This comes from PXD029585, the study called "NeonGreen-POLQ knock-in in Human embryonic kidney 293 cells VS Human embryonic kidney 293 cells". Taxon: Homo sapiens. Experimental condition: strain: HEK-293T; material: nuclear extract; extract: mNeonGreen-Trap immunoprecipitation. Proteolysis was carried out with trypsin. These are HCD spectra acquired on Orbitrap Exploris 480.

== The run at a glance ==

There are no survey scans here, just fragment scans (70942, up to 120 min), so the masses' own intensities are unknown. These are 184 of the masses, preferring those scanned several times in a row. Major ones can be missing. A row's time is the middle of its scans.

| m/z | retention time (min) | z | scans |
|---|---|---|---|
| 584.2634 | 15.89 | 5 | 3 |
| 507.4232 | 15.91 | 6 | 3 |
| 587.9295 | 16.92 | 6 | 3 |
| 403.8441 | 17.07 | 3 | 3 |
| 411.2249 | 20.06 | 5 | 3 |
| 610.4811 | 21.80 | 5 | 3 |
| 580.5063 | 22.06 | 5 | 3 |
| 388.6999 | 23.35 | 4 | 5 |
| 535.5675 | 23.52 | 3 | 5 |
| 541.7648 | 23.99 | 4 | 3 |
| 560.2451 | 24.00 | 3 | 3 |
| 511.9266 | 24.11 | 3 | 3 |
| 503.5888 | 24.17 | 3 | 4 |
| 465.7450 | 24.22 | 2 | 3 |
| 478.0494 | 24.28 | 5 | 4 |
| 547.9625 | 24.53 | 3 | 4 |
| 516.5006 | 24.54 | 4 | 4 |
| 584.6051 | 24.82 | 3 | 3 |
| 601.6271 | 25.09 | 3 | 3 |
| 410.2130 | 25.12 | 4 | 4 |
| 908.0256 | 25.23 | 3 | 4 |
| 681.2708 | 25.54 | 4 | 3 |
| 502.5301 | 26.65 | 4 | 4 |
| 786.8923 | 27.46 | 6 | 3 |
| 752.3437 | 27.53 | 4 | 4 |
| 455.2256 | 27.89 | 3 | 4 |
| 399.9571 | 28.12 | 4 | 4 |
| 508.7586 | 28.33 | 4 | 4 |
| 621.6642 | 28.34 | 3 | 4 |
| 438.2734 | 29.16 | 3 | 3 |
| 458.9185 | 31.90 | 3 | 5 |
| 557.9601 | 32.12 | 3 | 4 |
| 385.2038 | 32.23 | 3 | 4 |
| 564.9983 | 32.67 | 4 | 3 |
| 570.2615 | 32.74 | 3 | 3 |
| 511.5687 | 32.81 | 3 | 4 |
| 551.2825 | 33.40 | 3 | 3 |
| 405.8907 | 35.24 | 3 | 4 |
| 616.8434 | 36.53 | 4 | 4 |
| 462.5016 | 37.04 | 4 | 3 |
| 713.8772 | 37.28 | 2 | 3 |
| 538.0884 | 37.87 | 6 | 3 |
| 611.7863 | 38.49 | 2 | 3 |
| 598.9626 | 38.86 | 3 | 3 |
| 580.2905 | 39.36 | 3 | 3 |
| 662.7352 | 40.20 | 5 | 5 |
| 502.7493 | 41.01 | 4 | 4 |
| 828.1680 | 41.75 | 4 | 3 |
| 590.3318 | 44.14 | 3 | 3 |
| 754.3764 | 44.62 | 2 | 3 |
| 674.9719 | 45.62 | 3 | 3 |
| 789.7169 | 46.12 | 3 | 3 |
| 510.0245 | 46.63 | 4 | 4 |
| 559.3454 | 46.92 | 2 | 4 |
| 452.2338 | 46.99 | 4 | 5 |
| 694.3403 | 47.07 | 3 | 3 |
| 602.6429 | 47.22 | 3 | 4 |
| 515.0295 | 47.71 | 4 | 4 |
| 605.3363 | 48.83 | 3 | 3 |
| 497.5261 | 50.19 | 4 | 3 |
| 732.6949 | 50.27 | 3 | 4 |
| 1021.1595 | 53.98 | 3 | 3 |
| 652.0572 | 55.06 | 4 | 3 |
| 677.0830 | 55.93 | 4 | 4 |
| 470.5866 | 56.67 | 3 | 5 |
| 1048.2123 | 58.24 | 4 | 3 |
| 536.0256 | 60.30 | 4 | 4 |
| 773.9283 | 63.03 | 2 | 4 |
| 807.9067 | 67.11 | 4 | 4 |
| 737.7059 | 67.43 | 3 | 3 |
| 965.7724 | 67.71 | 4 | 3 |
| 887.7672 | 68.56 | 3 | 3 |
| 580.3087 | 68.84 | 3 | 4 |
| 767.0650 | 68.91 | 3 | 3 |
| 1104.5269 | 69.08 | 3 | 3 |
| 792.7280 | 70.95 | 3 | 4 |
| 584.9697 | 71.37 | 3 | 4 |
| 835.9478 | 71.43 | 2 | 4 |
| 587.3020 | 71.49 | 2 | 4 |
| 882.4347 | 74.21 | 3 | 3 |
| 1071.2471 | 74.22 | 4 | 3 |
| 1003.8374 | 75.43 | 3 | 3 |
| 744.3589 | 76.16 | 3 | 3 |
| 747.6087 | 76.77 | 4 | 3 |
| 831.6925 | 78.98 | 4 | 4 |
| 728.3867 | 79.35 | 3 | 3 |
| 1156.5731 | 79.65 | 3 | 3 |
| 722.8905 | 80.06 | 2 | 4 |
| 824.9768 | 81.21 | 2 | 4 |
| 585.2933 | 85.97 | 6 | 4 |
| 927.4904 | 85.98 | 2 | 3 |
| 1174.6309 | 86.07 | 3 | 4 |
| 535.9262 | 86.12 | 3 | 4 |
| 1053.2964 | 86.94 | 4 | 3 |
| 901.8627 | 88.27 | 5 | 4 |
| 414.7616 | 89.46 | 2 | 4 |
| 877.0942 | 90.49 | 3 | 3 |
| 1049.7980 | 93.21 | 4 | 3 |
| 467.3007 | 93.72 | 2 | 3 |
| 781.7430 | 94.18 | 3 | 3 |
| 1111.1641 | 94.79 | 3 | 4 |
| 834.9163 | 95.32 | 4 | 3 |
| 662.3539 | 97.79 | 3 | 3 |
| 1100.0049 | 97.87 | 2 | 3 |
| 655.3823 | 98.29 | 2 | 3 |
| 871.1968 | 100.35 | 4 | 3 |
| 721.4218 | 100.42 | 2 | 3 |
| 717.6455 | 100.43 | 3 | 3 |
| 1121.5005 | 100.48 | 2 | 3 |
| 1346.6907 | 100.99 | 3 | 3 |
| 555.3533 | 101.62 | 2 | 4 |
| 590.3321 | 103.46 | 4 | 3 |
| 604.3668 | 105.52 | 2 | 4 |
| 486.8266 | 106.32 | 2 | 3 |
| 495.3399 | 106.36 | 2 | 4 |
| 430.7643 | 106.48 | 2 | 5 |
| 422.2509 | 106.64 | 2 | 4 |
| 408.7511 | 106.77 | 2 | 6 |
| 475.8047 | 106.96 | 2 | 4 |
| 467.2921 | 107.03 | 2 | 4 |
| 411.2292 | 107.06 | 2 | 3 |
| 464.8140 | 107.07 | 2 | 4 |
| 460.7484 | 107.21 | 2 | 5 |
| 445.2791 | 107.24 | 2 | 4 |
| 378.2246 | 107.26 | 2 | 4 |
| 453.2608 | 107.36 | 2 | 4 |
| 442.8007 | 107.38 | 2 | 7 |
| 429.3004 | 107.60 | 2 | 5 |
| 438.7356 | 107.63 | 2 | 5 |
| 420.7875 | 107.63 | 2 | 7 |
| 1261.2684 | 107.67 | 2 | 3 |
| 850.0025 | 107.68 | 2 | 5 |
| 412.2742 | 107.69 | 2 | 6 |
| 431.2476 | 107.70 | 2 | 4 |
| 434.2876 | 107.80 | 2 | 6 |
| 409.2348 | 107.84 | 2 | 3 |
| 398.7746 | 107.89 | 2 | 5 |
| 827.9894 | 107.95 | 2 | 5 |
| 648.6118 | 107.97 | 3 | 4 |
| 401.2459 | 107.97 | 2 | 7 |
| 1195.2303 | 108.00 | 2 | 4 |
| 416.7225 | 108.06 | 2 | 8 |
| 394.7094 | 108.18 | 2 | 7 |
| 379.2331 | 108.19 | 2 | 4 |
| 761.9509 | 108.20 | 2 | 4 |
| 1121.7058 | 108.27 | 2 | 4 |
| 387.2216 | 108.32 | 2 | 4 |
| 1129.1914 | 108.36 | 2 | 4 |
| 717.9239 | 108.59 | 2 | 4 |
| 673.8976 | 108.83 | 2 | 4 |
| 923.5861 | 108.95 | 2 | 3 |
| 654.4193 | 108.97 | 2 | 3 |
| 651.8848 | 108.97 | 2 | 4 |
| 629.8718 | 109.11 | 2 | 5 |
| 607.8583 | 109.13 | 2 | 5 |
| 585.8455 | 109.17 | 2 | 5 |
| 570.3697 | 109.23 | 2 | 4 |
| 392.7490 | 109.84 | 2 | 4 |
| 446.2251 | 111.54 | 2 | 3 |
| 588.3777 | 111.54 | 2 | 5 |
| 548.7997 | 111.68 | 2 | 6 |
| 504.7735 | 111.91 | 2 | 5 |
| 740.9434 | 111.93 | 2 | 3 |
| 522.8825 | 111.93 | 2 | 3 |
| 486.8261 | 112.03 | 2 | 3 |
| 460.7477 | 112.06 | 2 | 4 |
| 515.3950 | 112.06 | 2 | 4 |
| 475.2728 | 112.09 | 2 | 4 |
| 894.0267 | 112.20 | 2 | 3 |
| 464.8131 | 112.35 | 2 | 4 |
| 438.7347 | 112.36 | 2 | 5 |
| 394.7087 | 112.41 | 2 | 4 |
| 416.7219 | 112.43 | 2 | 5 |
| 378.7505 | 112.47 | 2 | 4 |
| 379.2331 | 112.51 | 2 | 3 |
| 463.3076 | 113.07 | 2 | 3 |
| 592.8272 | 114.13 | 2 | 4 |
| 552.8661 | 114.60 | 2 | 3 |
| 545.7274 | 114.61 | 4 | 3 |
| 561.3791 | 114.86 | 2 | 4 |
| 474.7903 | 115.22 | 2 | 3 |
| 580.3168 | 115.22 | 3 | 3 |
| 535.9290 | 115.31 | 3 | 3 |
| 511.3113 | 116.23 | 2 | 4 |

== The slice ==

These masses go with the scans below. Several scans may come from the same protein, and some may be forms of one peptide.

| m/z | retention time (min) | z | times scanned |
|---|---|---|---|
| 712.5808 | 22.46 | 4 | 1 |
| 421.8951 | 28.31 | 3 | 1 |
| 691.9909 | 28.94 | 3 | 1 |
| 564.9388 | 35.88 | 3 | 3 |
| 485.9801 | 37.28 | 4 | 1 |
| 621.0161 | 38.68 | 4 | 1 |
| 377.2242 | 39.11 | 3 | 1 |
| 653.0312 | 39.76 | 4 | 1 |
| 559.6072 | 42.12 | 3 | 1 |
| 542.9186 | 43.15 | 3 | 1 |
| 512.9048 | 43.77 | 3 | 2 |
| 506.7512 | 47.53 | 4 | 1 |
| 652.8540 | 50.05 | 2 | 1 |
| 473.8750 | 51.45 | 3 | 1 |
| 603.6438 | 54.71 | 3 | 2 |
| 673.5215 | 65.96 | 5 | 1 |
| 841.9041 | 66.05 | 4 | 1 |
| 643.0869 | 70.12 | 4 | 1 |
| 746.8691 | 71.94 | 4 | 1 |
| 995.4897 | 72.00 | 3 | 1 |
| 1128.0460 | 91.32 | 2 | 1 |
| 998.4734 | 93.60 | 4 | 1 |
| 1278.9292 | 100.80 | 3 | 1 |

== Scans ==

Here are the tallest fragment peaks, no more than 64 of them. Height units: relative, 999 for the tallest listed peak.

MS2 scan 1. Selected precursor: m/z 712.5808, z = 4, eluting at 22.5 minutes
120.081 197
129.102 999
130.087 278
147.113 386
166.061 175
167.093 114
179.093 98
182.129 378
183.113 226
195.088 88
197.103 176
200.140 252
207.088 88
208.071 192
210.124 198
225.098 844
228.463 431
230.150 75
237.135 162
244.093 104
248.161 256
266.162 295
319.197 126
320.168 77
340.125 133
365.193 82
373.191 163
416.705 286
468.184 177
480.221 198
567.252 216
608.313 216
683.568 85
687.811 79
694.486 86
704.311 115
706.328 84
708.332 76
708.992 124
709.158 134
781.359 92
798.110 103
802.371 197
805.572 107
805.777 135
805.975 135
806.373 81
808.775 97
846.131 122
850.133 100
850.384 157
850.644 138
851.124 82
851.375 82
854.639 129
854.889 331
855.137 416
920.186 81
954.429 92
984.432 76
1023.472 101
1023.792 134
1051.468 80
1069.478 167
Candidate sequences: no peptide assigned

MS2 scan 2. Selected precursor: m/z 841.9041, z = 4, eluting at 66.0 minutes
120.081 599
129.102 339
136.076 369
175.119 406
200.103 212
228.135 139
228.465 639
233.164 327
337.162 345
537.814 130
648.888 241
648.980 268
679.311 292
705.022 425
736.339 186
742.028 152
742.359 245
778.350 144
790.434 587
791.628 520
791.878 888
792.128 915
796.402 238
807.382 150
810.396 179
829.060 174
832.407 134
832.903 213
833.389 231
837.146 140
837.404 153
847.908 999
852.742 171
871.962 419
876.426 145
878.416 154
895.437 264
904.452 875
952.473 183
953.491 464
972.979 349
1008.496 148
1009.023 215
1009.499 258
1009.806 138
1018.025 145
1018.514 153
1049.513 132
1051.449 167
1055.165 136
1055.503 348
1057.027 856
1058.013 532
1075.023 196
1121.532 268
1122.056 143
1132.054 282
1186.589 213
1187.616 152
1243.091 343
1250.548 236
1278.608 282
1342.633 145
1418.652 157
Candidate sequences:
  AQHGDGLGAAGGEEPAHICVECGEGFVQGAALRR picked at isotope +2 (90%)
Protein: Zinc finger protein 787 (ZNF787, Q6DD87)
Interpreted peaks: imm F = 120.08; y1 = 175.12; b2 = 200.10; VQ internal = 228.14; b3 = 337.16; y10 2+ = 537.81; y18 3+ = 648.98; b7 = 679.31; y20 3+ = 705.02; b8 = 736.34; b17 2+ = 778.35; y32 4+ = 791.63; y32 4+ 13C = 791.88; y32 4+ 13C2 = 792.13; y15 2+ = 796.40; b9 = 807.38; y24 3+ = 829.06; prec-NH3 4+ = 837.15; prec-NH3 4+ 13C = 837.40; y16 2+ = 847.91; y25 3+ = 852.74; y26 3+ = 876.43; b10 = 878.42; y27 3+ = 895.44; y17 2+ = 904.45; y18 2+ = 972.98; y19 2+ = 1008.50; y32 3+ = 1055.17; y32 3+ 13C = 1055.50; y20 2+ = 1057.03; y21 2+ = 1121.53; y24 2+ = 1243.09; b14 = 1250.55; y25 2+ = 1278.61; y27 2+ = 1342.63; b16 = 1418.65

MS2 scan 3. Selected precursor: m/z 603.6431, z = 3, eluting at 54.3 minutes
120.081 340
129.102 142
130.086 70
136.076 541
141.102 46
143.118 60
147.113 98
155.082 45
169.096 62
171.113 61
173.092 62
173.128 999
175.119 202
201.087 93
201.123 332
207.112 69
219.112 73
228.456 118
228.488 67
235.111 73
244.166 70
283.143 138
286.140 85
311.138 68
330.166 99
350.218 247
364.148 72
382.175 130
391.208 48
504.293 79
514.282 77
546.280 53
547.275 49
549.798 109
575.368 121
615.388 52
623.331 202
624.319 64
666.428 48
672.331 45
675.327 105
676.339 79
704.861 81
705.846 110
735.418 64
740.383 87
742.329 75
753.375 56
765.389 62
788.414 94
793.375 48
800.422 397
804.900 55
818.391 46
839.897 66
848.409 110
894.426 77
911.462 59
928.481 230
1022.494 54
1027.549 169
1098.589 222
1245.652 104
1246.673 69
Candidate sequences:
  SLEAYFAVQPRPSSEK (99%)
Protein: POU domain, class 4, transcription factor 1 (POU4F1, Q01851)
Interpreted peaks: imm F = 120.08; y1-H2O = 129.10; y1-NH3 = 130.09; imm Y = 136.08; AV-CO internal = 143.12; y1 = 147.11; AV internal = 171.11; y3-H2O 2+ = 173.09; a2 = 173.13; EA internal = 201.09; b2 = 201.12; FA internal = 219.11; YF-CO internal = 283.14; YF internal = 311.14; b3 = 330.17; EAY internal = 364.15; AYF internal = 382.18; y9 2+ = 514.28; y5 = 547.28; y10 2+ = 549.80; y11 2+ = 623.33; y12 2+ = 704.86; y13 2+ = 740.38; y7 = 800.42; y14 2+ = 804.90; y8-NH3 = 911.46; y8 = 928.48; y9 = 1027.55; y10 = 1098.59; y11 = 1245.65

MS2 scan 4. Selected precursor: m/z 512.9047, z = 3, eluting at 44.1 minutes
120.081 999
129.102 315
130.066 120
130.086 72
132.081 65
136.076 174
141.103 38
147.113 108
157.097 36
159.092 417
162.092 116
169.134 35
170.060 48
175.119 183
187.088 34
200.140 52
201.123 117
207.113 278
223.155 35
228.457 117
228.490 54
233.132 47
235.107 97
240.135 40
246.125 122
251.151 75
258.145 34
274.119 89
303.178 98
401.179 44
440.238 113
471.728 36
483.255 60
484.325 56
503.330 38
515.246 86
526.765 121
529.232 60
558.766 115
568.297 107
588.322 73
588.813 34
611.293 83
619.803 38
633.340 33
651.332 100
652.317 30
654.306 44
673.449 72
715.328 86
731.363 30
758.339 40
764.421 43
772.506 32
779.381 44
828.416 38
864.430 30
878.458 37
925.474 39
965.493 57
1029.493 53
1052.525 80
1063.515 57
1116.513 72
Candidate sequences:
  FSWSSNLM(ox)QHQR (99%)
Protein: Zinc finger protein 787 (ZNF787, Q6DD87)
Interpreted peaks: imm F = 120.08; imm W = 159.09; y1 = 175.12; a2 = 207.11; b2 = 235.11; SW-CO internal = 246.13; SW internal = 274.12; y2 = 303.18; y3 = 440.24; y7 2+ = 471.73; y8 2+ = 515.25; y9-CH4SO 2+ = 526.77; y9 2+ = 558.77; y4 = 568.30; y5-CH4SO = 651.33; y5 = 715.33; y6-CH4SO = 764.42; y6 = 828.42; y7-CH4SO = 878.46; y8-CH4SO = 965.49; y8 = 1029.49; y9-CH4SO = 1052.53; y9 = 1116.51

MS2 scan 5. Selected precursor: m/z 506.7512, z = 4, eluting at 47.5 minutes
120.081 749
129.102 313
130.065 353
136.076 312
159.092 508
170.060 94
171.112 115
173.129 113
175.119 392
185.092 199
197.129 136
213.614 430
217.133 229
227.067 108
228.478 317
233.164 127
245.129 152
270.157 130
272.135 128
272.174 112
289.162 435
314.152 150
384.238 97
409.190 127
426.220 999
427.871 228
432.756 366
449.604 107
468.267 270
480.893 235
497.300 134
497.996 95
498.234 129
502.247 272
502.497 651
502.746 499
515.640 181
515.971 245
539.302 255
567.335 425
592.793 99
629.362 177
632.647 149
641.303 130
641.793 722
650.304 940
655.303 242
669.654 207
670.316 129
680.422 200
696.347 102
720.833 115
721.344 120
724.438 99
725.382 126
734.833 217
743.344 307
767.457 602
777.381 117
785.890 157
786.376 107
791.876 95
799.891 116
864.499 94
Candidate sequences:
  QLRWEAERDDWLHNR (99%)
Protein: CCAAT/enhancer-binding protein zeta (CEBPZ, Q03701)
Interpreted peaks: imm W = 159.09; y1 = 175.12; y3 2+ = 213.61; y4 2+ = 270.16; y2-NH3 = 272.14; y2 = 289.16; y3-NH3 = 409.19; y3 = 426.22; y11 3+ = 480.89; prec-H2O 4+ = 502.25; prec-NH3 4+ = 502.50; prec-NH3 4+ 13C = 502.75; y4 = 539.30; b9 2+ = 592.79; y14 3+ = 632.65; b10-H2O 2+ = 641.30; b10-NH3 2+ = 641.79; b10 2+ = 650.30; b5-NH3 = 696.35; y11 2+ = 720.83; y5 = 725.38; b11-NH3 2+ = 734.83; b11 2+ = 743.34; b12 2+ = 799.89

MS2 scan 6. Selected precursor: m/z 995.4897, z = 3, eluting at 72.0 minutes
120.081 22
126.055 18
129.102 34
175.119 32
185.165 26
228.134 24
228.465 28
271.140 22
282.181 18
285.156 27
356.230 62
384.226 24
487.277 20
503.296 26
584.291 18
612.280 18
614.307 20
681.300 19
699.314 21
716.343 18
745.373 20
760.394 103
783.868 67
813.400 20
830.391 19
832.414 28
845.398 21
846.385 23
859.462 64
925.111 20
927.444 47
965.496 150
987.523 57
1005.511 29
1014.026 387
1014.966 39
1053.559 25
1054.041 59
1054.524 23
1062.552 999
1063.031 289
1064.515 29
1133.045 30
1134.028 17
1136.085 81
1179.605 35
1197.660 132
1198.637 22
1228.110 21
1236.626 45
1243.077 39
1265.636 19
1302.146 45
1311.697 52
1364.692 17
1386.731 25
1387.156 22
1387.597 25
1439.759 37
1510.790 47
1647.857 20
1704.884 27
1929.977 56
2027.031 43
Candidate sequences:
  VLSSLGYHVVTFDYRGWGDSVGTPSER (90%)
Protein: Lysophosphatidylserine lipase ABHD12 (ABHD12, Q8N2K0)
Interpreted peaks: imm F = 120.08; y1 = 175.12; a2 = 185.17; b3-H2O = 282.18; y7 = 745.37; y14 2+ = 783.87; y8 = 832.41; y18 2+ = 1014.97; y19 2+ = 1064.52; y20 2+ = 1133.05; y22 2+ = 1243.08
Probably mixed in: GVGGLMNSFPPPQGHAQNPLQVGAELQSR/3 at m/z 996.17, with b4 = 271.14; b5 = 384.23; y4 = 503.30; b8 = 716.34; y7 = 760.39; y8 = 859.46; y9 = 987.52; y11 = 1197.66; y12 = 1311.70; y13 = 1439.76; y14 = 1510.79; y15 = 1647.86; y16 = 1704.88; y18 = 1929.98; y19 = 2027.03

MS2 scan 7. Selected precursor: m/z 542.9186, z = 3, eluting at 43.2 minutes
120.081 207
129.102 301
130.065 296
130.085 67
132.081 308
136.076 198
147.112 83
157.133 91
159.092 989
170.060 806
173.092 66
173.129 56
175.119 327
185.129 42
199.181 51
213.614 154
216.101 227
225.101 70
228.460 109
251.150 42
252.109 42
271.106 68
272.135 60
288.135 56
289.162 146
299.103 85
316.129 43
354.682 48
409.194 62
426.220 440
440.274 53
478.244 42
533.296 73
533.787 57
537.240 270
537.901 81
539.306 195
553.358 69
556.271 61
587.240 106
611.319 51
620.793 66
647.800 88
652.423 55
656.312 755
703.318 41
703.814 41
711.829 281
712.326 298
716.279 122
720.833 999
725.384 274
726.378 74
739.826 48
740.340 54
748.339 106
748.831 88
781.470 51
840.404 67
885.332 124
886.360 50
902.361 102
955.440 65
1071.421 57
Against scan 5, the neutral mass is about 397.24 Da lighter. Recurring here: that scan's y1, y2, y3, y3 2+, y4, y5 and y11 2+.
Candidate sequences:
  WEAERDDWLHNR (99%)
Protein: CCAAT/enhancer-binding protein zeta (CEBPZ, Q03701)
Interpreted peaks: imm W = 159.09; y1 = 175.12; y3 2+ = 213.61; LH internal = 251.15; HN internal = 252.11; y2-NH3 = 272.14; a2 = 288.14; y2 = 289.16; b2 = 316.13; y5-NH3 2+ = 354.68; y3-NH3 = 409.19; y3 = 426.22; prec-NH3 3+ = 537.24; y4 = 539.31; y8 2+ = 556.27; y9 2+ = 620.79; y10-NH3 2+ = 647.80; y10 2+ = 656.31; y11-H2O 2+ = 711.83; y11-NH3 2+ = 712.33; y11 2+ = 720.83; y5 = 725.38; y6 = 840.40; b7-NH3 = 885.33; b7 = 902.36; y7 = 955.44; b8-NH3 = 1071.42

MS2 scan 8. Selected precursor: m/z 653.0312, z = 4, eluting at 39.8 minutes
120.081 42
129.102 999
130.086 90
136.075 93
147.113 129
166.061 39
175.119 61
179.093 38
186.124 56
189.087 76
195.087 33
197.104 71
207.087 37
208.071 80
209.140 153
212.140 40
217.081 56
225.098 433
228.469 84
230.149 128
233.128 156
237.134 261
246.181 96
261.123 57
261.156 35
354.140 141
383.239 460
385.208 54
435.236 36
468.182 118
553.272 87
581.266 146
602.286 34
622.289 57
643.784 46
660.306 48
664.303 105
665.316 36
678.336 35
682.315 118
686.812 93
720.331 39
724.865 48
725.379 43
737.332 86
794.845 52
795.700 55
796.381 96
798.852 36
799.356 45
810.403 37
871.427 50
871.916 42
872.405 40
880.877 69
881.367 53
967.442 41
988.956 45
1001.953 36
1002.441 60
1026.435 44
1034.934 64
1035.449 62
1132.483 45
Candidate sequences:
  QKFNDSEGDDTEETEDYRQFR (90%)
Protein: Bcl-2-associated transcription factor 1 (BCLAF1, Q9NYF8)
Interpreted peaks: b2-H2O 2+ = 120.08; imm Y = 136.08; y1 = 175.12; y5 2+ = 385.21; y9 2+ = 622.29; y10 2+ = 686.81; b6 = 720.33; y11 2+ = 737.33; y12 2+ = 794.85; y14 2+ = 880.88

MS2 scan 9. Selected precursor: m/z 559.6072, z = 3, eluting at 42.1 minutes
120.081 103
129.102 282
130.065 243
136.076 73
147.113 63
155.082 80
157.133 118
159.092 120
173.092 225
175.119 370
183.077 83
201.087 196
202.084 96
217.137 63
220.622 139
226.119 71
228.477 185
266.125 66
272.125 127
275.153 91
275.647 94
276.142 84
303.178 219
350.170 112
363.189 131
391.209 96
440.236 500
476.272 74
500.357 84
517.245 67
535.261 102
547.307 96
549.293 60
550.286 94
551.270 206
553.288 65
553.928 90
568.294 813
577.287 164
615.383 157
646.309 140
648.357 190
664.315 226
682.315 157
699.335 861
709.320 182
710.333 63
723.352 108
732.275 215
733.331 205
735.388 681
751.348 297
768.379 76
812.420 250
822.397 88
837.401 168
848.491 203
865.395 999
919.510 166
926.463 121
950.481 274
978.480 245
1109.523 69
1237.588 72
Against scan 4, this peptide measures about 140.11 Da heavier. Recurring here: scan 4's y1, y2, y3 and y4.
Candidate sequences:
  RFSWSSNLMQHQR (99%)
Protein: Zinc finger protein 787 (ZNF787, Q6DD87)
Interpreted peaks: imm F = 120.08; imm W = 159.09; y1 = 175.12; SN internal = 202.08; y3 2+ = 220.62; QH internal = 266.13; y2 = 303.18; y5 2+ = 350.17; b3 = 391.21; y3 = 440.24; a4 = 549.29; y4-H2O = 550.29; y4-NH3 = 551.27; prec-NH3 3+ = 553.93; y4 = 568.29; b4 = 577.29; b5-H2O = 646.31; b5 = 664.32; y5-NH3 = 682.32; y5 = 699.34; a6 = 723.35; b6 = 751.35; y6 = 812.42; a7 = 837.40; b7 = 865.40; y7 = 926.46; a8 = 950.48; b8 = 978.48; b9 = 1109.52; b10 = 1237.59
Probably mixed in: EAALSTALSEK/2 at m/z 560.30, with y1 = 147.11; b2 = 201.09; b3 = 272.13; y3 = 363.19; y4 = 476.27; y5 = 547.31; y6 = 648.36; y7 = 735.39; y9 = 919.51

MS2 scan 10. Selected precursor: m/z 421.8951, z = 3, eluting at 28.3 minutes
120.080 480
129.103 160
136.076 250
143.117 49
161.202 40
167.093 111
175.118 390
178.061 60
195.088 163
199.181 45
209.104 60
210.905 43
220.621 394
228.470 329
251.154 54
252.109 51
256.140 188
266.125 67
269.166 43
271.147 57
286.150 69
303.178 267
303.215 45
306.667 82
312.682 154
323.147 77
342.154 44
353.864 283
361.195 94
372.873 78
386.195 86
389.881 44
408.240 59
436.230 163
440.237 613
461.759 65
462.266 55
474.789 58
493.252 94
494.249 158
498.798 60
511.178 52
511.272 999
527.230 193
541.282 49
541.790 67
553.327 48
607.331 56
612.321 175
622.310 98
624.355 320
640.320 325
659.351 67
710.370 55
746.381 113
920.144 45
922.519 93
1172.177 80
Candidate sequences:
  FGHGAGLLAHQR (99%)
Protein: Zinc finger protein 787 (ZNF787, Q6DD87)
Interpreted peaks: imm F = 120.08; GH-CO internal = 167.09; y1 = 175.12; GH internal = 195.09; AH internal = 209.10; y3 2+ = 220.62; GHG internal = 252.11; y4 2+ = 256.14; HQ internal = 266.13; y2-NH3 = 286.15; y2 = 303.18; y5 2+ = 312.68; GHGA internal = 323.15; b3 = 342.15; y10 3+ = 353.86; y11 3+ = 372.87; y3 = 440.24; y9 2+ = 461.76; y4-NH3 = 494.25; y4 = 511.27; b6 = 527.23; y5-NH3 = 607.33; a7 = 612.32; b7-H2O = 622.31; y5 = 624.36; b7 = 640.32; y9 = 922.52

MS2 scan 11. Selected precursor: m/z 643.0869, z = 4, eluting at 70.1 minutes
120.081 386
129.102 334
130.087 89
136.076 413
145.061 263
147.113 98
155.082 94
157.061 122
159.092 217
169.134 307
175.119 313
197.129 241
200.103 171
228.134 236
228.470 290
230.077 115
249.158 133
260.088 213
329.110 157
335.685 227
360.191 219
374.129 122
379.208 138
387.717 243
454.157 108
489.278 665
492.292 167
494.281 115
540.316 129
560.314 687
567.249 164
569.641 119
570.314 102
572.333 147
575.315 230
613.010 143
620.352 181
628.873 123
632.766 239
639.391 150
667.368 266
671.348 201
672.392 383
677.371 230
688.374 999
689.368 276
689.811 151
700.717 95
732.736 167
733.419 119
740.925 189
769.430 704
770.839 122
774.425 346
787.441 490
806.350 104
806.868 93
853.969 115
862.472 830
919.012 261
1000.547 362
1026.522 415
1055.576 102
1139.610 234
Candidate sequences:
  SGDNPVYIWGHSLGTGVATNLVRR (99%)
Protein: Lysophosphatidylserine lipase ABHD12 (ABHD12, Q8N2K0)
Interpreted peaks: imm Y = 136.08; b2 = 145.06; imm W = 159.09; y1 = 175.12; GVA internal = 228.13; b3 = 260.09; PVY internal = 360.19; b4 = 374.13; b5-NH3 = 454.16; y14 3+ = 494.28; y11 2+ = 572.33; y16 3+ = 575.32; y17 3+ = 613.01; y12-NH3 2+ = 620.35; y12 2+ = 628.87; y18 3+ = 667.37; y13 2+ = 672.39; y20 3+ = 732.74; y14 2+ = 740.93; y15 2+ = 769.43; y16-NH3 2+ = 853.97; y16 2+ = 862.47; y17 2+ = 919.01; y18 2+ = 1000.55
Probably mixed in: LGPGWSHSCHAMLYAANPGQLFGR/4 at m/z 643.31, with y3 = 379.21; y4 = 492.29; y6 = 677.37; y7 = 774.43

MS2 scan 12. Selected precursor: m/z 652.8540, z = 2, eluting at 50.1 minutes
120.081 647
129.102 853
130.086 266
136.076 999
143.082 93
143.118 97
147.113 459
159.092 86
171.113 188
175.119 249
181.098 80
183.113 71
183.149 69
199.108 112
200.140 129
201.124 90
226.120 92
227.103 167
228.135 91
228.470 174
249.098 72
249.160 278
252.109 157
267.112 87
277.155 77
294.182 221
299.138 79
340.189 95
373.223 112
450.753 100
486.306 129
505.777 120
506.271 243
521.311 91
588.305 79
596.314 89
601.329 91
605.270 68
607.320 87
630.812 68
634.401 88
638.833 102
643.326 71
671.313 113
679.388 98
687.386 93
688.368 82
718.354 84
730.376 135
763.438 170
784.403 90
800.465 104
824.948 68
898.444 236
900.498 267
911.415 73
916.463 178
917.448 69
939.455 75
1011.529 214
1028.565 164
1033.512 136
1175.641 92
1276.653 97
Candidate sequences:
  LYQHEINLFK (99%)
Protein: CCAAT/enhancer-binding protein zeta (CEBPZ, Q03701)
Interpreted peaks: imm F = 120.08; y1-H2O = 129.10; y1-NH3 = 130.09; imm Y = 136.08; y1 = 147.11; IN-CO internal = 200.14; IN internal = 228.14; HE-H2O internal = 249.10; a2 = 249.16; HE internal = 267.11; b2 = 277.16; y2 = 294.18; y6-H2O 2+ = 373.22; y7 2+ = 450.75; y8-H2O 2+ = 505.78; b8 2+ = 506.27; y4 = 521.31; y9 2+ = 596.31; y5 = 634.40; a5 = 643.33; b5 = 671.31; y6 = 763.44; b6 = 784.40; b7 = 898.44; y7 = 900.50; b8 = 1011.53; y8 = 1028.57

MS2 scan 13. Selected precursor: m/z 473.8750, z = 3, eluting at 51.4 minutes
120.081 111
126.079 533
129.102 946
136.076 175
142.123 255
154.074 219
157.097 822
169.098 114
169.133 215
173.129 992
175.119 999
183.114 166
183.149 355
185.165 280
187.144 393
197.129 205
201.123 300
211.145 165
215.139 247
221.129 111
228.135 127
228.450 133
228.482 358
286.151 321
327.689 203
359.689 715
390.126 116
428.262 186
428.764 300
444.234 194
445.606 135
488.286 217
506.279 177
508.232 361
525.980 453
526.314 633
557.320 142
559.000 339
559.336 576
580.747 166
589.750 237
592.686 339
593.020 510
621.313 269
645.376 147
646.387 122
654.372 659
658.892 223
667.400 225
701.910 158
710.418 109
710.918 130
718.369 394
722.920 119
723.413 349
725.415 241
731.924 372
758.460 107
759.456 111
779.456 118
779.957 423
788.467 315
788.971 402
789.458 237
Candidate sequences: no reliable match

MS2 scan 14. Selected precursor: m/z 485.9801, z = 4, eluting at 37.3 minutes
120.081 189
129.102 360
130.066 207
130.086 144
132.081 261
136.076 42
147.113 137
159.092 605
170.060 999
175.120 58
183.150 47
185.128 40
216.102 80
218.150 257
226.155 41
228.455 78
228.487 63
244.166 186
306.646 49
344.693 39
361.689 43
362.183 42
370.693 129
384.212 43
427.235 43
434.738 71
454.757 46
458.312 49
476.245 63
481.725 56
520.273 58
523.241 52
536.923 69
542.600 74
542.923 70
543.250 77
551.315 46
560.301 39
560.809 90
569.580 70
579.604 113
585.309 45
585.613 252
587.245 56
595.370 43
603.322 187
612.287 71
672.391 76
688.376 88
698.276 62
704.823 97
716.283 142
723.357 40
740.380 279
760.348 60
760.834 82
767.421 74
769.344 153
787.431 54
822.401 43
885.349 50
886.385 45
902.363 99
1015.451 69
Relative to scan 7, the neutral mass is about 314.16 Da heavier. Shared peaks include scan 7's b7. Shifted by that mass, divided by the ion's charge: scan 7's y2 to 603.32 (y5 here), y3 to 740.38 (y6 here), y3 2+ to 370.69 (y6 2+ here).
Candidate sequences:
  WEAERDDWLHNRDAK (99%)
Protein: CCAAT/enhancer-binding protein zeta (CEBPZ, Q03701)
Interpreted peaks: y1-H2O = 129.10; y1-NH3 = 130.09; y1 = 147.11; imm W = 159.09; y2 = 218.15; y6-H2O 2+ = 361.69; y6-NH3 2+ = 362.18; y6 2+ = 370.69; y7 2+ = 427.24; prec-NH3 4+ = 481.73; y8 2+ = 520.27; HNRD internal = 523.24; y13 3+ = 542.60; y5-H2O = 585.31; y14 3+ = 585.61; y5 = 603.32; y6-NH3 = 723.36; y6 = 740.38; b7 = 902.36

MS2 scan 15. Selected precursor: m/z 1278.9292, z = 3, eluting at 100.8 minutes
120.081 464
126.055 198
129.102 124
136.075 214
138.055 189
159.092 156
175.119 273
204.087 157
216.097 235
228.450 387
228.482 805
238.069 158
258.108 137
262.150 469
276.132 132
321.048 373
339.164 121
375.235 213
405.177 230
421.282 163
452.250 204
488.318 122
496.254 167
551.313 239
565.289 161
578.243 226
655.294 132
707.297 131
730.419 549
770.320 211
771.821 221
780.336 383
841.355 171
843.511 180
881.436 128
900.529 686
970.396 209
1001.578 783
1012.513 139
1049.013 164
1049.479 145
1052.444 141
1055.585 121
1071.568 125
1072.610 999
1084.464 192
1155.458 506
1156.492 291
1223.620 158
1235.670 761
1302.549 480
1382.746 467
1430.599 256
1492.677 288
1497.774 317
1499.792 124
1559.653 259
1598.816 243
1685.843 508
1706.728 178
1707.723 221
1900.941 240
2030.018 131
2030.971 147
Candidate sequences:
  FHNQQDAENAFQEFVESQSTDFYATGINQLISR (99%)
Protein: Histone-lysine N-methyltransferase SETMAR (SETMAR, Q53H47)
Interpreted peaks: imm F = 120.08; imm Y = 136.08; y1 = 175.12; SQ internal = 216.10; QE internal = 258.11; y2 = 262.15; FQ internal = 276.13; y3 = 375.24; FQE internal = 405.18; y4 = 488.32; b10 2+ = 578.24; b5 = 655.29; b12-NH3 2+ = 707.30; y6 = 730.42; b6 = 770.32; b13-NH3 2+ = 771.82; b13 2+ = 780.34; b7 = 841.36; y7 = 843.51; y8 = 900.53; b8 = 970.40; y9 = 1001.58; y10-NH3 = 1055.59; y10 = 1072.61; b9 = 1084.46; y11 = 1235.67; b11 = 1302.55; y12 = 1382.75; b12 = 1430.60; y13 = 1497.77; b13 = 1559.65; y14 = 1598.82; y15 = 1685.84; b14 = 1706.73; b14 13C = 1707.72; y17 = 1900.94; y18 = 2030.02

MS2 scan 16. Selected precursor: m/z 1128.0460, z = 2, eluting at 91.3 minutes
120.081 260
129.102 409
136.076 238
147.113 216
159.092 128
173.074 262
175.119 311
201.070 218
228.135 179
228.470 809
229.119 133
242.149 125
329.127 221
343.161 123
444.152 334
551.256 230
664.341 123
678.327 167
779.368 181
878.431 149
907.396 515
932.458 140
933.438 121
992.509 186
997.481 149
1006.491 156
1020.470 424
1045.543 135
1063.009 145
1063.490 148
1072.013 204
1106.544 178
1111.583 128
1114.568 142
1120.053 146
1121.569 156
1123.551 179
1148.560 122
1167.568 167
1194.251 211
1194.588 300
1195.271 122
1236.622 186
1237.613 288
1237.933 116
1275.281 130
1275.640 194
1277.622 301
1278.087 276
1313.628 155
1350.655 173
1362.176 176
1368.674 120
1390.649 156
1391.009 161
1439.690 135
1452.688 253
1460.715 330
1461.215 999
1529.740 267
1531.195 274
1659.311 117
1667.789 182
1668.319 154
Candidate sequences: no confident match

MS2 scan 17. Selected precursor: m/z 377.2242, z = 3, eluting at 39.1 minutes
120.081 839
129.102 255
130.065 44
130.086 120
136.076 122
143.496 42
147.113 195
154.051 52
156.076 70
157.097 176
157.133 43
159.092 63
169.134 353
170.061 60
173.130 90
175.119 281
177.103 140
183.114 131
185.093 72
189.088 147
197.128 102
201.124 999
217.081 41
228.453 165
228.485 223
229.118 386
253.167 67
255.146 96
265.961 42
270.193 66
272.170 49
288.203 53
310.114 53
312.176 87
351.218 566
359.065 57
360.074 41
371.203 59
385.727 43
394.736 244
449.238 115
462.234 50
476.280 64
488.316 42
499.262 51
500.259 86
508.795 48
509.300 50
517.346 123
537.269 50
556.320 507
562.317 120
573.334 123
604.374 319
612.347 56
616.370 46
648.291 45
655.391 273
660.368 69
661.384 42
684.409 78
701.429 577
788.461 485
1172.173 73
Candidate sequences:
  IDISPSTLRK (99%)
Protein: Bcl-2-associated transcription factor 1 (BCLAF1, Q9NYF8)
Interpreted peaks: y1-H2O = 129.10; y1-NH3 = 130.09; y1 = 147.11; SP-CO internal = 157.10; SP internal = 185.09; ST internal = 189.09; a2 = 201.12; b2 = 229.12; LR internal = 270.19; y6 2+ = 351.22; y7-H2O 2+ = 385.73; y7 2+ = 394.74; y9 2+ = 508.80; y9 2+ 13C = 509.30; y4 = 517.35; y5 = 604.37; y6-NH3 = 684.41; y6 = 701.43; y7 = 788.46

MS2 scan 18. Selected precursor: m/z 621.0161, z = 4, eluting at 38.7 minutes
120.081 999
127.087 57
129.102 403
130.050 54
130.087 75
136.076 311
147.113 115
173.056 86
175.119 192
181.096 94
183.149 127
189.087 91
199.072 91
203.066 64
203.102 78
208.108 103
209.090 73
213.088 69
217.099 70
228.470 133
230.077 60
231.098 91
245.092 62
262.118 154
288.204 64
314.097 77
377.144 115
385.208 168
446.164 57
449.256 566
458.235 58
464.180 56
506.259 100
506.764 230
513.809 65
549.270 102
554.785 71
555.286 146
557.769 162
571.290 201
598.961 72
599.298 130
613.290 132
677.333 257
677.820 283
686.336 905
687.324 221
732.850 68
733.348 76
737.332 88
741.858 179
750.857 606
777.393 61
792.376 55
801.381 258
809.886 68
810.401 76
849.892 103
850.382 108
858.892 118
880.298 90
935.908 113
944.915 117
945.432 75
Candidate sequences:
  FNDSEGDDTEETEDYRQFRK (99%)
Protein: Bcl-2-associated transcription factor 1 (BCLAF1, Q9NYF8)
Interpreted peaks: imm F = 120.08; y1-H2O = 129.10; y1-NH3 = 130.09; imm Y = 136.08; y1 = 147.11; GD internal = 173.06; DS internal = 203.07; TE-CO internal = 203.10; TE-H2O internal = 213.09; ND internal = 230.08; TE internal = 231.10; b2-NH3 = 245.09; b2 = 262.12; b3 = 377.14; b4-H2O = 446.16; y6 2+ = 449.26; b4 = 464.18; y7 2+ = 506.76; y8 2+ = 571.29; y10-H2O 2+ = 677.33; y10-NH3 2+ = 677.82; y10 2+ = 686.34; y11-H2O 2+ = 741.86; y11 2+ = 750.86; y12-H2O 2+ = 792.38; y12 2+ = 801.38; y13-H2O 2+ = 849.89; y13-NH3 2+ = 850.38; y13 2+ = 858.89; b8 = 880.30; y15-H2O 2+ = 935.91; y15 2+ = 944.92

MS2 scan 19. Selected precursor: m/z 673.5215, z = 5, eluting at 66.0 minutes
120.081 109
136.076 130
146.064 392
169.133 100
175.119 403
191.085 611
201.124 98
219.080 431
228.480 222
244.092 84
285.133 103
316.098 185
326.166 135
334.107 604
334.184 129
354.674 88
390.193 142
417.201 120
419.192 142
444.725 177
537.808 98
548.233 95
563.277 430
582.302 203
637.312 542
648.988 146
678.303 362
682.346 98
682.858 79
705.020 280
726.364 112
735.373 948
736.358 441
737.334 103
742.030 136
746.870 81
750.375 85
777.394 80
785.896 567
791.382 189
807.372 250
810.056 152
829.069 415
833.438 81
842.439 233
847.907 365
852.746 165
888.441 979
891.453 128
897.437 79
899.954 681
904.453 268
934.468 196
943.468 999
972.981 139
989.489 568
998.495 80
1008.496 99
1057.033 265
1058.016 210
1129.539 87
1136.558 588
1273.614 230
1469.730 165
Candidate sequences:
  AQHGDGLGAAGGEEPAHICVECGEGFVQGAALRR picked at isotope +1 (90%)
Protein: Zinc finger protein 787 (ZNF787, Q6DD87)
Interpreted peaks: imm F = 120.08; y1 = 175.12; y10 2+ = 537.81; y18 3+ = 648.99; y13 2+ = 682.35; y20 3+ = 705.02; y14 2+ = 746.87; b9 = 807.37; y23 3+ = 810.06; y24 3+ = 829.07; y16 2+ = 847.91; y25 3+ = 852.75; y17 2+ = 904.45; y18 2+ = 972.98; y19 2+ = 1008.50; y20 2+ = 1057.03

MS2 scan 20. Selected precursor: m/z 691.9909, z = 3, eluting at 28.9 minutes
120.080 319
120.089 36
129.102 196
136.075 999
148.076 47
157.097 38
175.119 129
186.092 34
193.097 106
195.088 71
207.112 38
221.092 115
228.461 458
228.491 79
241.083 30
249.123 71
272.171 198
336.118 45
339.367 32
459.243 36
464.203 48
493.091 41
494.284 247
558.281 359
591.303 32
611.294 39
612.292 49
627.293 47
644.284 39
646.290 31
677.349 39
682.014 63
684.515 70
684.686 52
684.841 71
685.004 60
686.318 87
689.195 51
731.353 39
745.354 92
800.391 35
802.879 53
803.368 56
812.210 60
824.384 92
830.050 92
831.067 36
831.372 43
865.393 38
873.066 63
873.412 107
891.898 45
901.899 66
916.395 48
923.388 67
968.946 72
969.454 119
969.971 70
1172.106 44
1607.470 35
Candidate sequences: unknown

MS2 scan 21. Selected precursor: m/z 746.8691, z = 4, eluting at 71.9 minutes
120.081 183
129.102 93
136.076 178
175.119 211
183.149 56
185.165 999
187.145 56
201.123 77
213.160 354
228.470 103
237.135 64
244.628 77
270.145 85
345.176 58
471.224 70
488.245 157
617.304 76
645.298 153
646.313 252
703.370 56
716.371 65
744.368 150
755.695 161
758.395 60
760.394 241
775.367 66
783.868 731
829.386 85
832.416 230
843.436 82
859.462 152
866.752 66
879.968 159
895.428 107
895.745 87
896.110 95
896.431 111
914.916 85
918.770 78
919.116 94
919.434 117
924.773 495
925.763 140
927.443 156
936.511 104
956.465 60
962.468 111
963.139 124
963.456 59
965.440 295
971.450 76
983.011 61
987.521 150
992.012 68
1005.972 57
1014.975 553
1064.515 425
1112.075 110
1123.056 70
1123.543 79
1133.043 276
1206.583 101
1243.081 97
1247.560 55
The same neutral mass as scan 6, in a different charge state and at about the same time. Recurring here: scan 6's y1, y8, y14 2+, y18 2+, y19 2+, y20 2+ and y22 2+.
Candidate sequences:
  VLSSLGYHVVTFDYRGWGDSVGTPSER (99%)
Protein: Lysophosphatidylserine lipase ABHD12 (ABHD12, Q8N2K0)
Interpreted peaks: imm F = 120.08; imm Y = 136.08; y1 = 175.12; a2 = 185.17; LS internal = 201.12; b2 = 213.16; HV internal = 237.14; y4 2+ = 244.63; SSLG internal = 345.18; y4-NH3 = 471.22; y4 = 488.25; y6 = 646.31; y20 3+ = 755.70; y14 2+ = 783.87; y8 = 832.42; y23 3+ = 866.75; y16 2+ = 914.92; y25 3+ = 924.77; y26 3+ = 962.47; y17 2+ = 965.44; y18-H2O 2+ = 1005.97; y18 2+ = 1014.98; y19 2+ = 1064.52; y20 2+ = 1133.04; y22 2+ = 1243.08; y12 = 1247.56

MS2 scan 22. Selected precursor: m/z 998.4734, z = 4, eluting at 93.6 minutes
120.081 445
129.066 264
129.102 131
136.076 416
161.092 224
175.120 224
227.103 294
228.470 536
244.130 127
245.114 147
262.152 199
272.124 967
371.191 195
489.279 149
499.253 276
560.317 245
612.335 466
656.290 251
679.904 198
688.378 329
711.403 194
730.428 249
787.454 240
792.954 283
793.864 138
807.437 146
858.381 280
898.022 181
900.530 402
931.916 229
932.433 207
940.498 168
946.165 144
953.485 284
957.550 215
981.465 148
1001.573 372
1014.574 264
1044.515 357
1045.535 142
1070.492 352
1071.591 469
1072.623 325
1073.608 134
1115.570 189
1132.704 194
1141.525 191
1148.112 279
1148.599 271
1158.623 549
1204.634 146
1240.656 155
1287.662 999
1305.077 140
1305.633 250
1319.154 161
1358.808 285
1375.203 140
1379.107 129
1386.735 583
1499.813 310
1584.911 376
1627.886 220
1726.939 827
Relative to scan 15, the neutral mass is about 156.10 Da heavier. Recurring here: that scan's y1, y2, y6, y8, y9 and y10. Shifted by that mass, divided by the ion's charge: that scan's b10 2+ to 656.29 (b11 2+ here), b13 2+ to 858.38 (b14 2+ here).
Candidate sequences:
  RFHNQQDAENAFQEFVESQSTDFYATGINQLISR (90%)
Protein: Histone-lysine N-methyltransferase SETMAR (SETMAR, Q53H47)
Interpreted peaks: imm F = 120.08; imm Y = 136.08; y1 = 175.12; y2 = 262.15; b11 2+ = 656.29; y6 = 730.43; b13 2+ = 793.86; b14 2+ = 858.38; y8 = 900.53; b15 2+ = 931.92; b16 2+ = 981.47; y9 = 1001.57; y10 = 1072.62; b22 2+ = 1305.08

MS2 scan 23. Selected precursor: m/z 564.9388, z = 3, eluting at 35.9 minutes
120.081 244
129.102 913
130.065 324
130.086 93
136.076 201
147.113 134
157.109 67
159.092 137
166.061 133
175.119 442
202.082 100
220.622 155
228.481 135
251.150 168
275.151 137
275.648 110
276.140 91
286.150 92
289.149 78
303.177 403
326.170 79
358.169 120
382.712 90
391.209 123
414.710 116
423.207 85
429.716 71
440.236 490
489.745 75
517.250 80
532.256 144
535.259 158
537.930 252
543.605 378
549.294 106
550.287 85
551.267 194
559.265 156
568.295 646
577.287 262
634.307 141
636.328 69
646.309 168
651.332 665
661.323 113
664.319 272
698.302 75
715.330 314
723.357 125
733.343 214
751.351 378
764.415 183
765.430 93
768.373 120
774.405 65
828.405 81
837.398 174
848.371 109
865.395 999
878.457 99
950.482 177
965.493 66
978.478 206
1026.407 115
Relative to scan 9, the neutral mass is about 15.99 Da heavier. Recurring here: scan 9's b6, b7, b8, y1, y2, y3, y3 2+ and y4. Shifted by that mass, divided by the ion's charge: that scan's y5 to 715.33, y5 2+ to 358.17.
Candidate sequences:
  RFSWSSNLM(ox)QHQR (99%)
Protein: Zinc finger protein 787 (ZNF787, Q6DD87)
Interpreted peaks: imm F = 120.08; y1-H2O = 157.11; imm W = 159.09; y1 = 175.12; SN internal = 202.08; y3 2+ = 220.62; y4-NH3 2+ = 276.14; y2-NH3 = 286.15; b4 2+ = 289.15; y2 = 303.18; y5-CH4SO 2+ = 326.17; y5 2+ = 358.17; y6-CH4SO 2+ = 382.71; b3 = 391.21; y6 2+ = 414.71; y3-NH3 = 423.21; y3 = 440.24; b8 2+ = 489.75; prec-CH4SO 3+ = 543.61; a4 = 549.29; y4-H2O = 550.29; y4-NH3 = 551.27; prec-NH3 3+ = 559.27; y4 = 568.30; b4 = 577.29; a5 = 636.33; b5-H2O = 646.31; y5-CH4SO = 651.33; b5 = 664.32; y5-NH3 = 698.30; y5 = 715.33; a6 = 723.36; b6-H2O = 733.34; b6 = 751.35; y6-CH4SO = 764.42; a7 = 837.40; b7-NH3 = 848.37; b7 = 865.40; y7-CH4SO = 878.46; a8 = 950.48; y8-CH4SO = 965.49; b8 = 978.48

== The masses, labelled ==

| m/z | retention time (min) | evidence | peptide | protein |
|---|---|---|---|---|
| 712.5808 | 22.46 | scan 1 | unassigned | - |
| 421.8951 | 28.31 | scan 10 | FGHGAGLLAHQR | ZNF787 |
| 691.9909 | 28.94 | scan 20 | unassigned | - |
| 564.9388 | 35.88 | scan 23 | RFSWSSNLM(ox)QHQR | ZNF787 |
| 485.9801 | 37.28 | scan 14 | WEAERDDWLHNRDAK | CEBPZ |
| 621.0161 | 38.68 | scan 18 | FNDSEGDDTEETEDYRQFRK | BCLAF1 |
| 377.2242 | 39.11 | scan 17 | IDISPSTLRK | BCLAF1 |
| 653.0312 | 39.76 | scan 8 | QKFNDSEGDDTEETEDYRQFR | BCLAF1 |
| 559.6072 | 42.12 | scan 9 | RFSWSSNLMQHQR | ZNF787 |
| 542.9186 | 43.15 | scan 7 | WEAERDDWLHNR | CEBPZ |
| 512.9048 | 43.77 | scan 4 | FSWSSNLM(ox)QHQR | ZNF787 |
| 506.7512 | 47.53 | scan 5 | QLRWEAERDDWLHNR | CEBPZ |
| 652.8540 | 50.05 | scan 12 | LYQHEINLFK | CEBPZ |
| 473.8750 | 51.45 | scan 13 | unassigned | - |
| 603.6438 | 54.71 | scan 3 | SLEAYFAVQPRPSSEK | POU4F1 |
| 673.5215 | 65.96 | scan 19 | AQHGDGLGAAGGEEPAHICVECGEGFVQGAALRR picked at isotope +1 | ZNF787 |
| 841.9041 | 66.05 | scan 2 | AQHGDGLGAAGGEEPAHICVECGEGFVQGAALRR picked at isotope +2 | ZNF787 |
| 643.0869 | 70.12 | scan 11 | SGDNPVYIWGHSLGTGVATNLVRR | ABHD12 |
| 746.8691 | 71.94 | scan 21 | VLSSLGYHVVTFDYRGWGDSVGTPSER | ABHD12 |
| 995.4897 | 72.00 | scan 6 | VLSSLGYHVVTFDYRGWGDSVGTPSER | ABHD12 |
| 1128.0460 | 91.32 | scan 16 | unassigned | - |
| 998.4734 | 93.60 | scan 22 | RFHNQQDAENAFQEFVESQSTDFYATGINQLISR | SETMAR |
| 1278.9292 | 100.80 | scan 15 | FHNQQDAENAFQEFVESQSTDFYATGINQLISR | SETMAR |

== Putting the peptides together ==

- Scans 2, 4, 9, 10, 19 and 23: 4 peptides of Zinc finger protein 787 (ZNF787, Q6DD87). These scans cover residues 130-142 and 289-334 of its 382 residues.
- Scans 5, 7, 12 and 14: 4 peptides of CCAAT/enhancer-binding protein zeta (CEBPZ, Q03701). These scans cover residues 212-221 and 1012-1029 of its 1054 residues.
- Scans 6, 11 and 21: 2 peptides of Lysophosphatidylserine lipase ABHD12 (ABHD12, Q8N2K0). These scans cover residues 192-218 and 235-258 of its 398 residues.
- Scans 8, 17 and 18: 3 peptides of Bcl-2-associated transcription factor 1 (BCLAF1, Q9NYF8). These scans cover residues 392-413 and 655-664 of its 920 residues.
- Scans 15 and 22: 2 peptides of Histone-lysine N-methyltransferase SETMAR (SETMAR, Q53H47). These scans cover residues 638-671 of its 684 residues.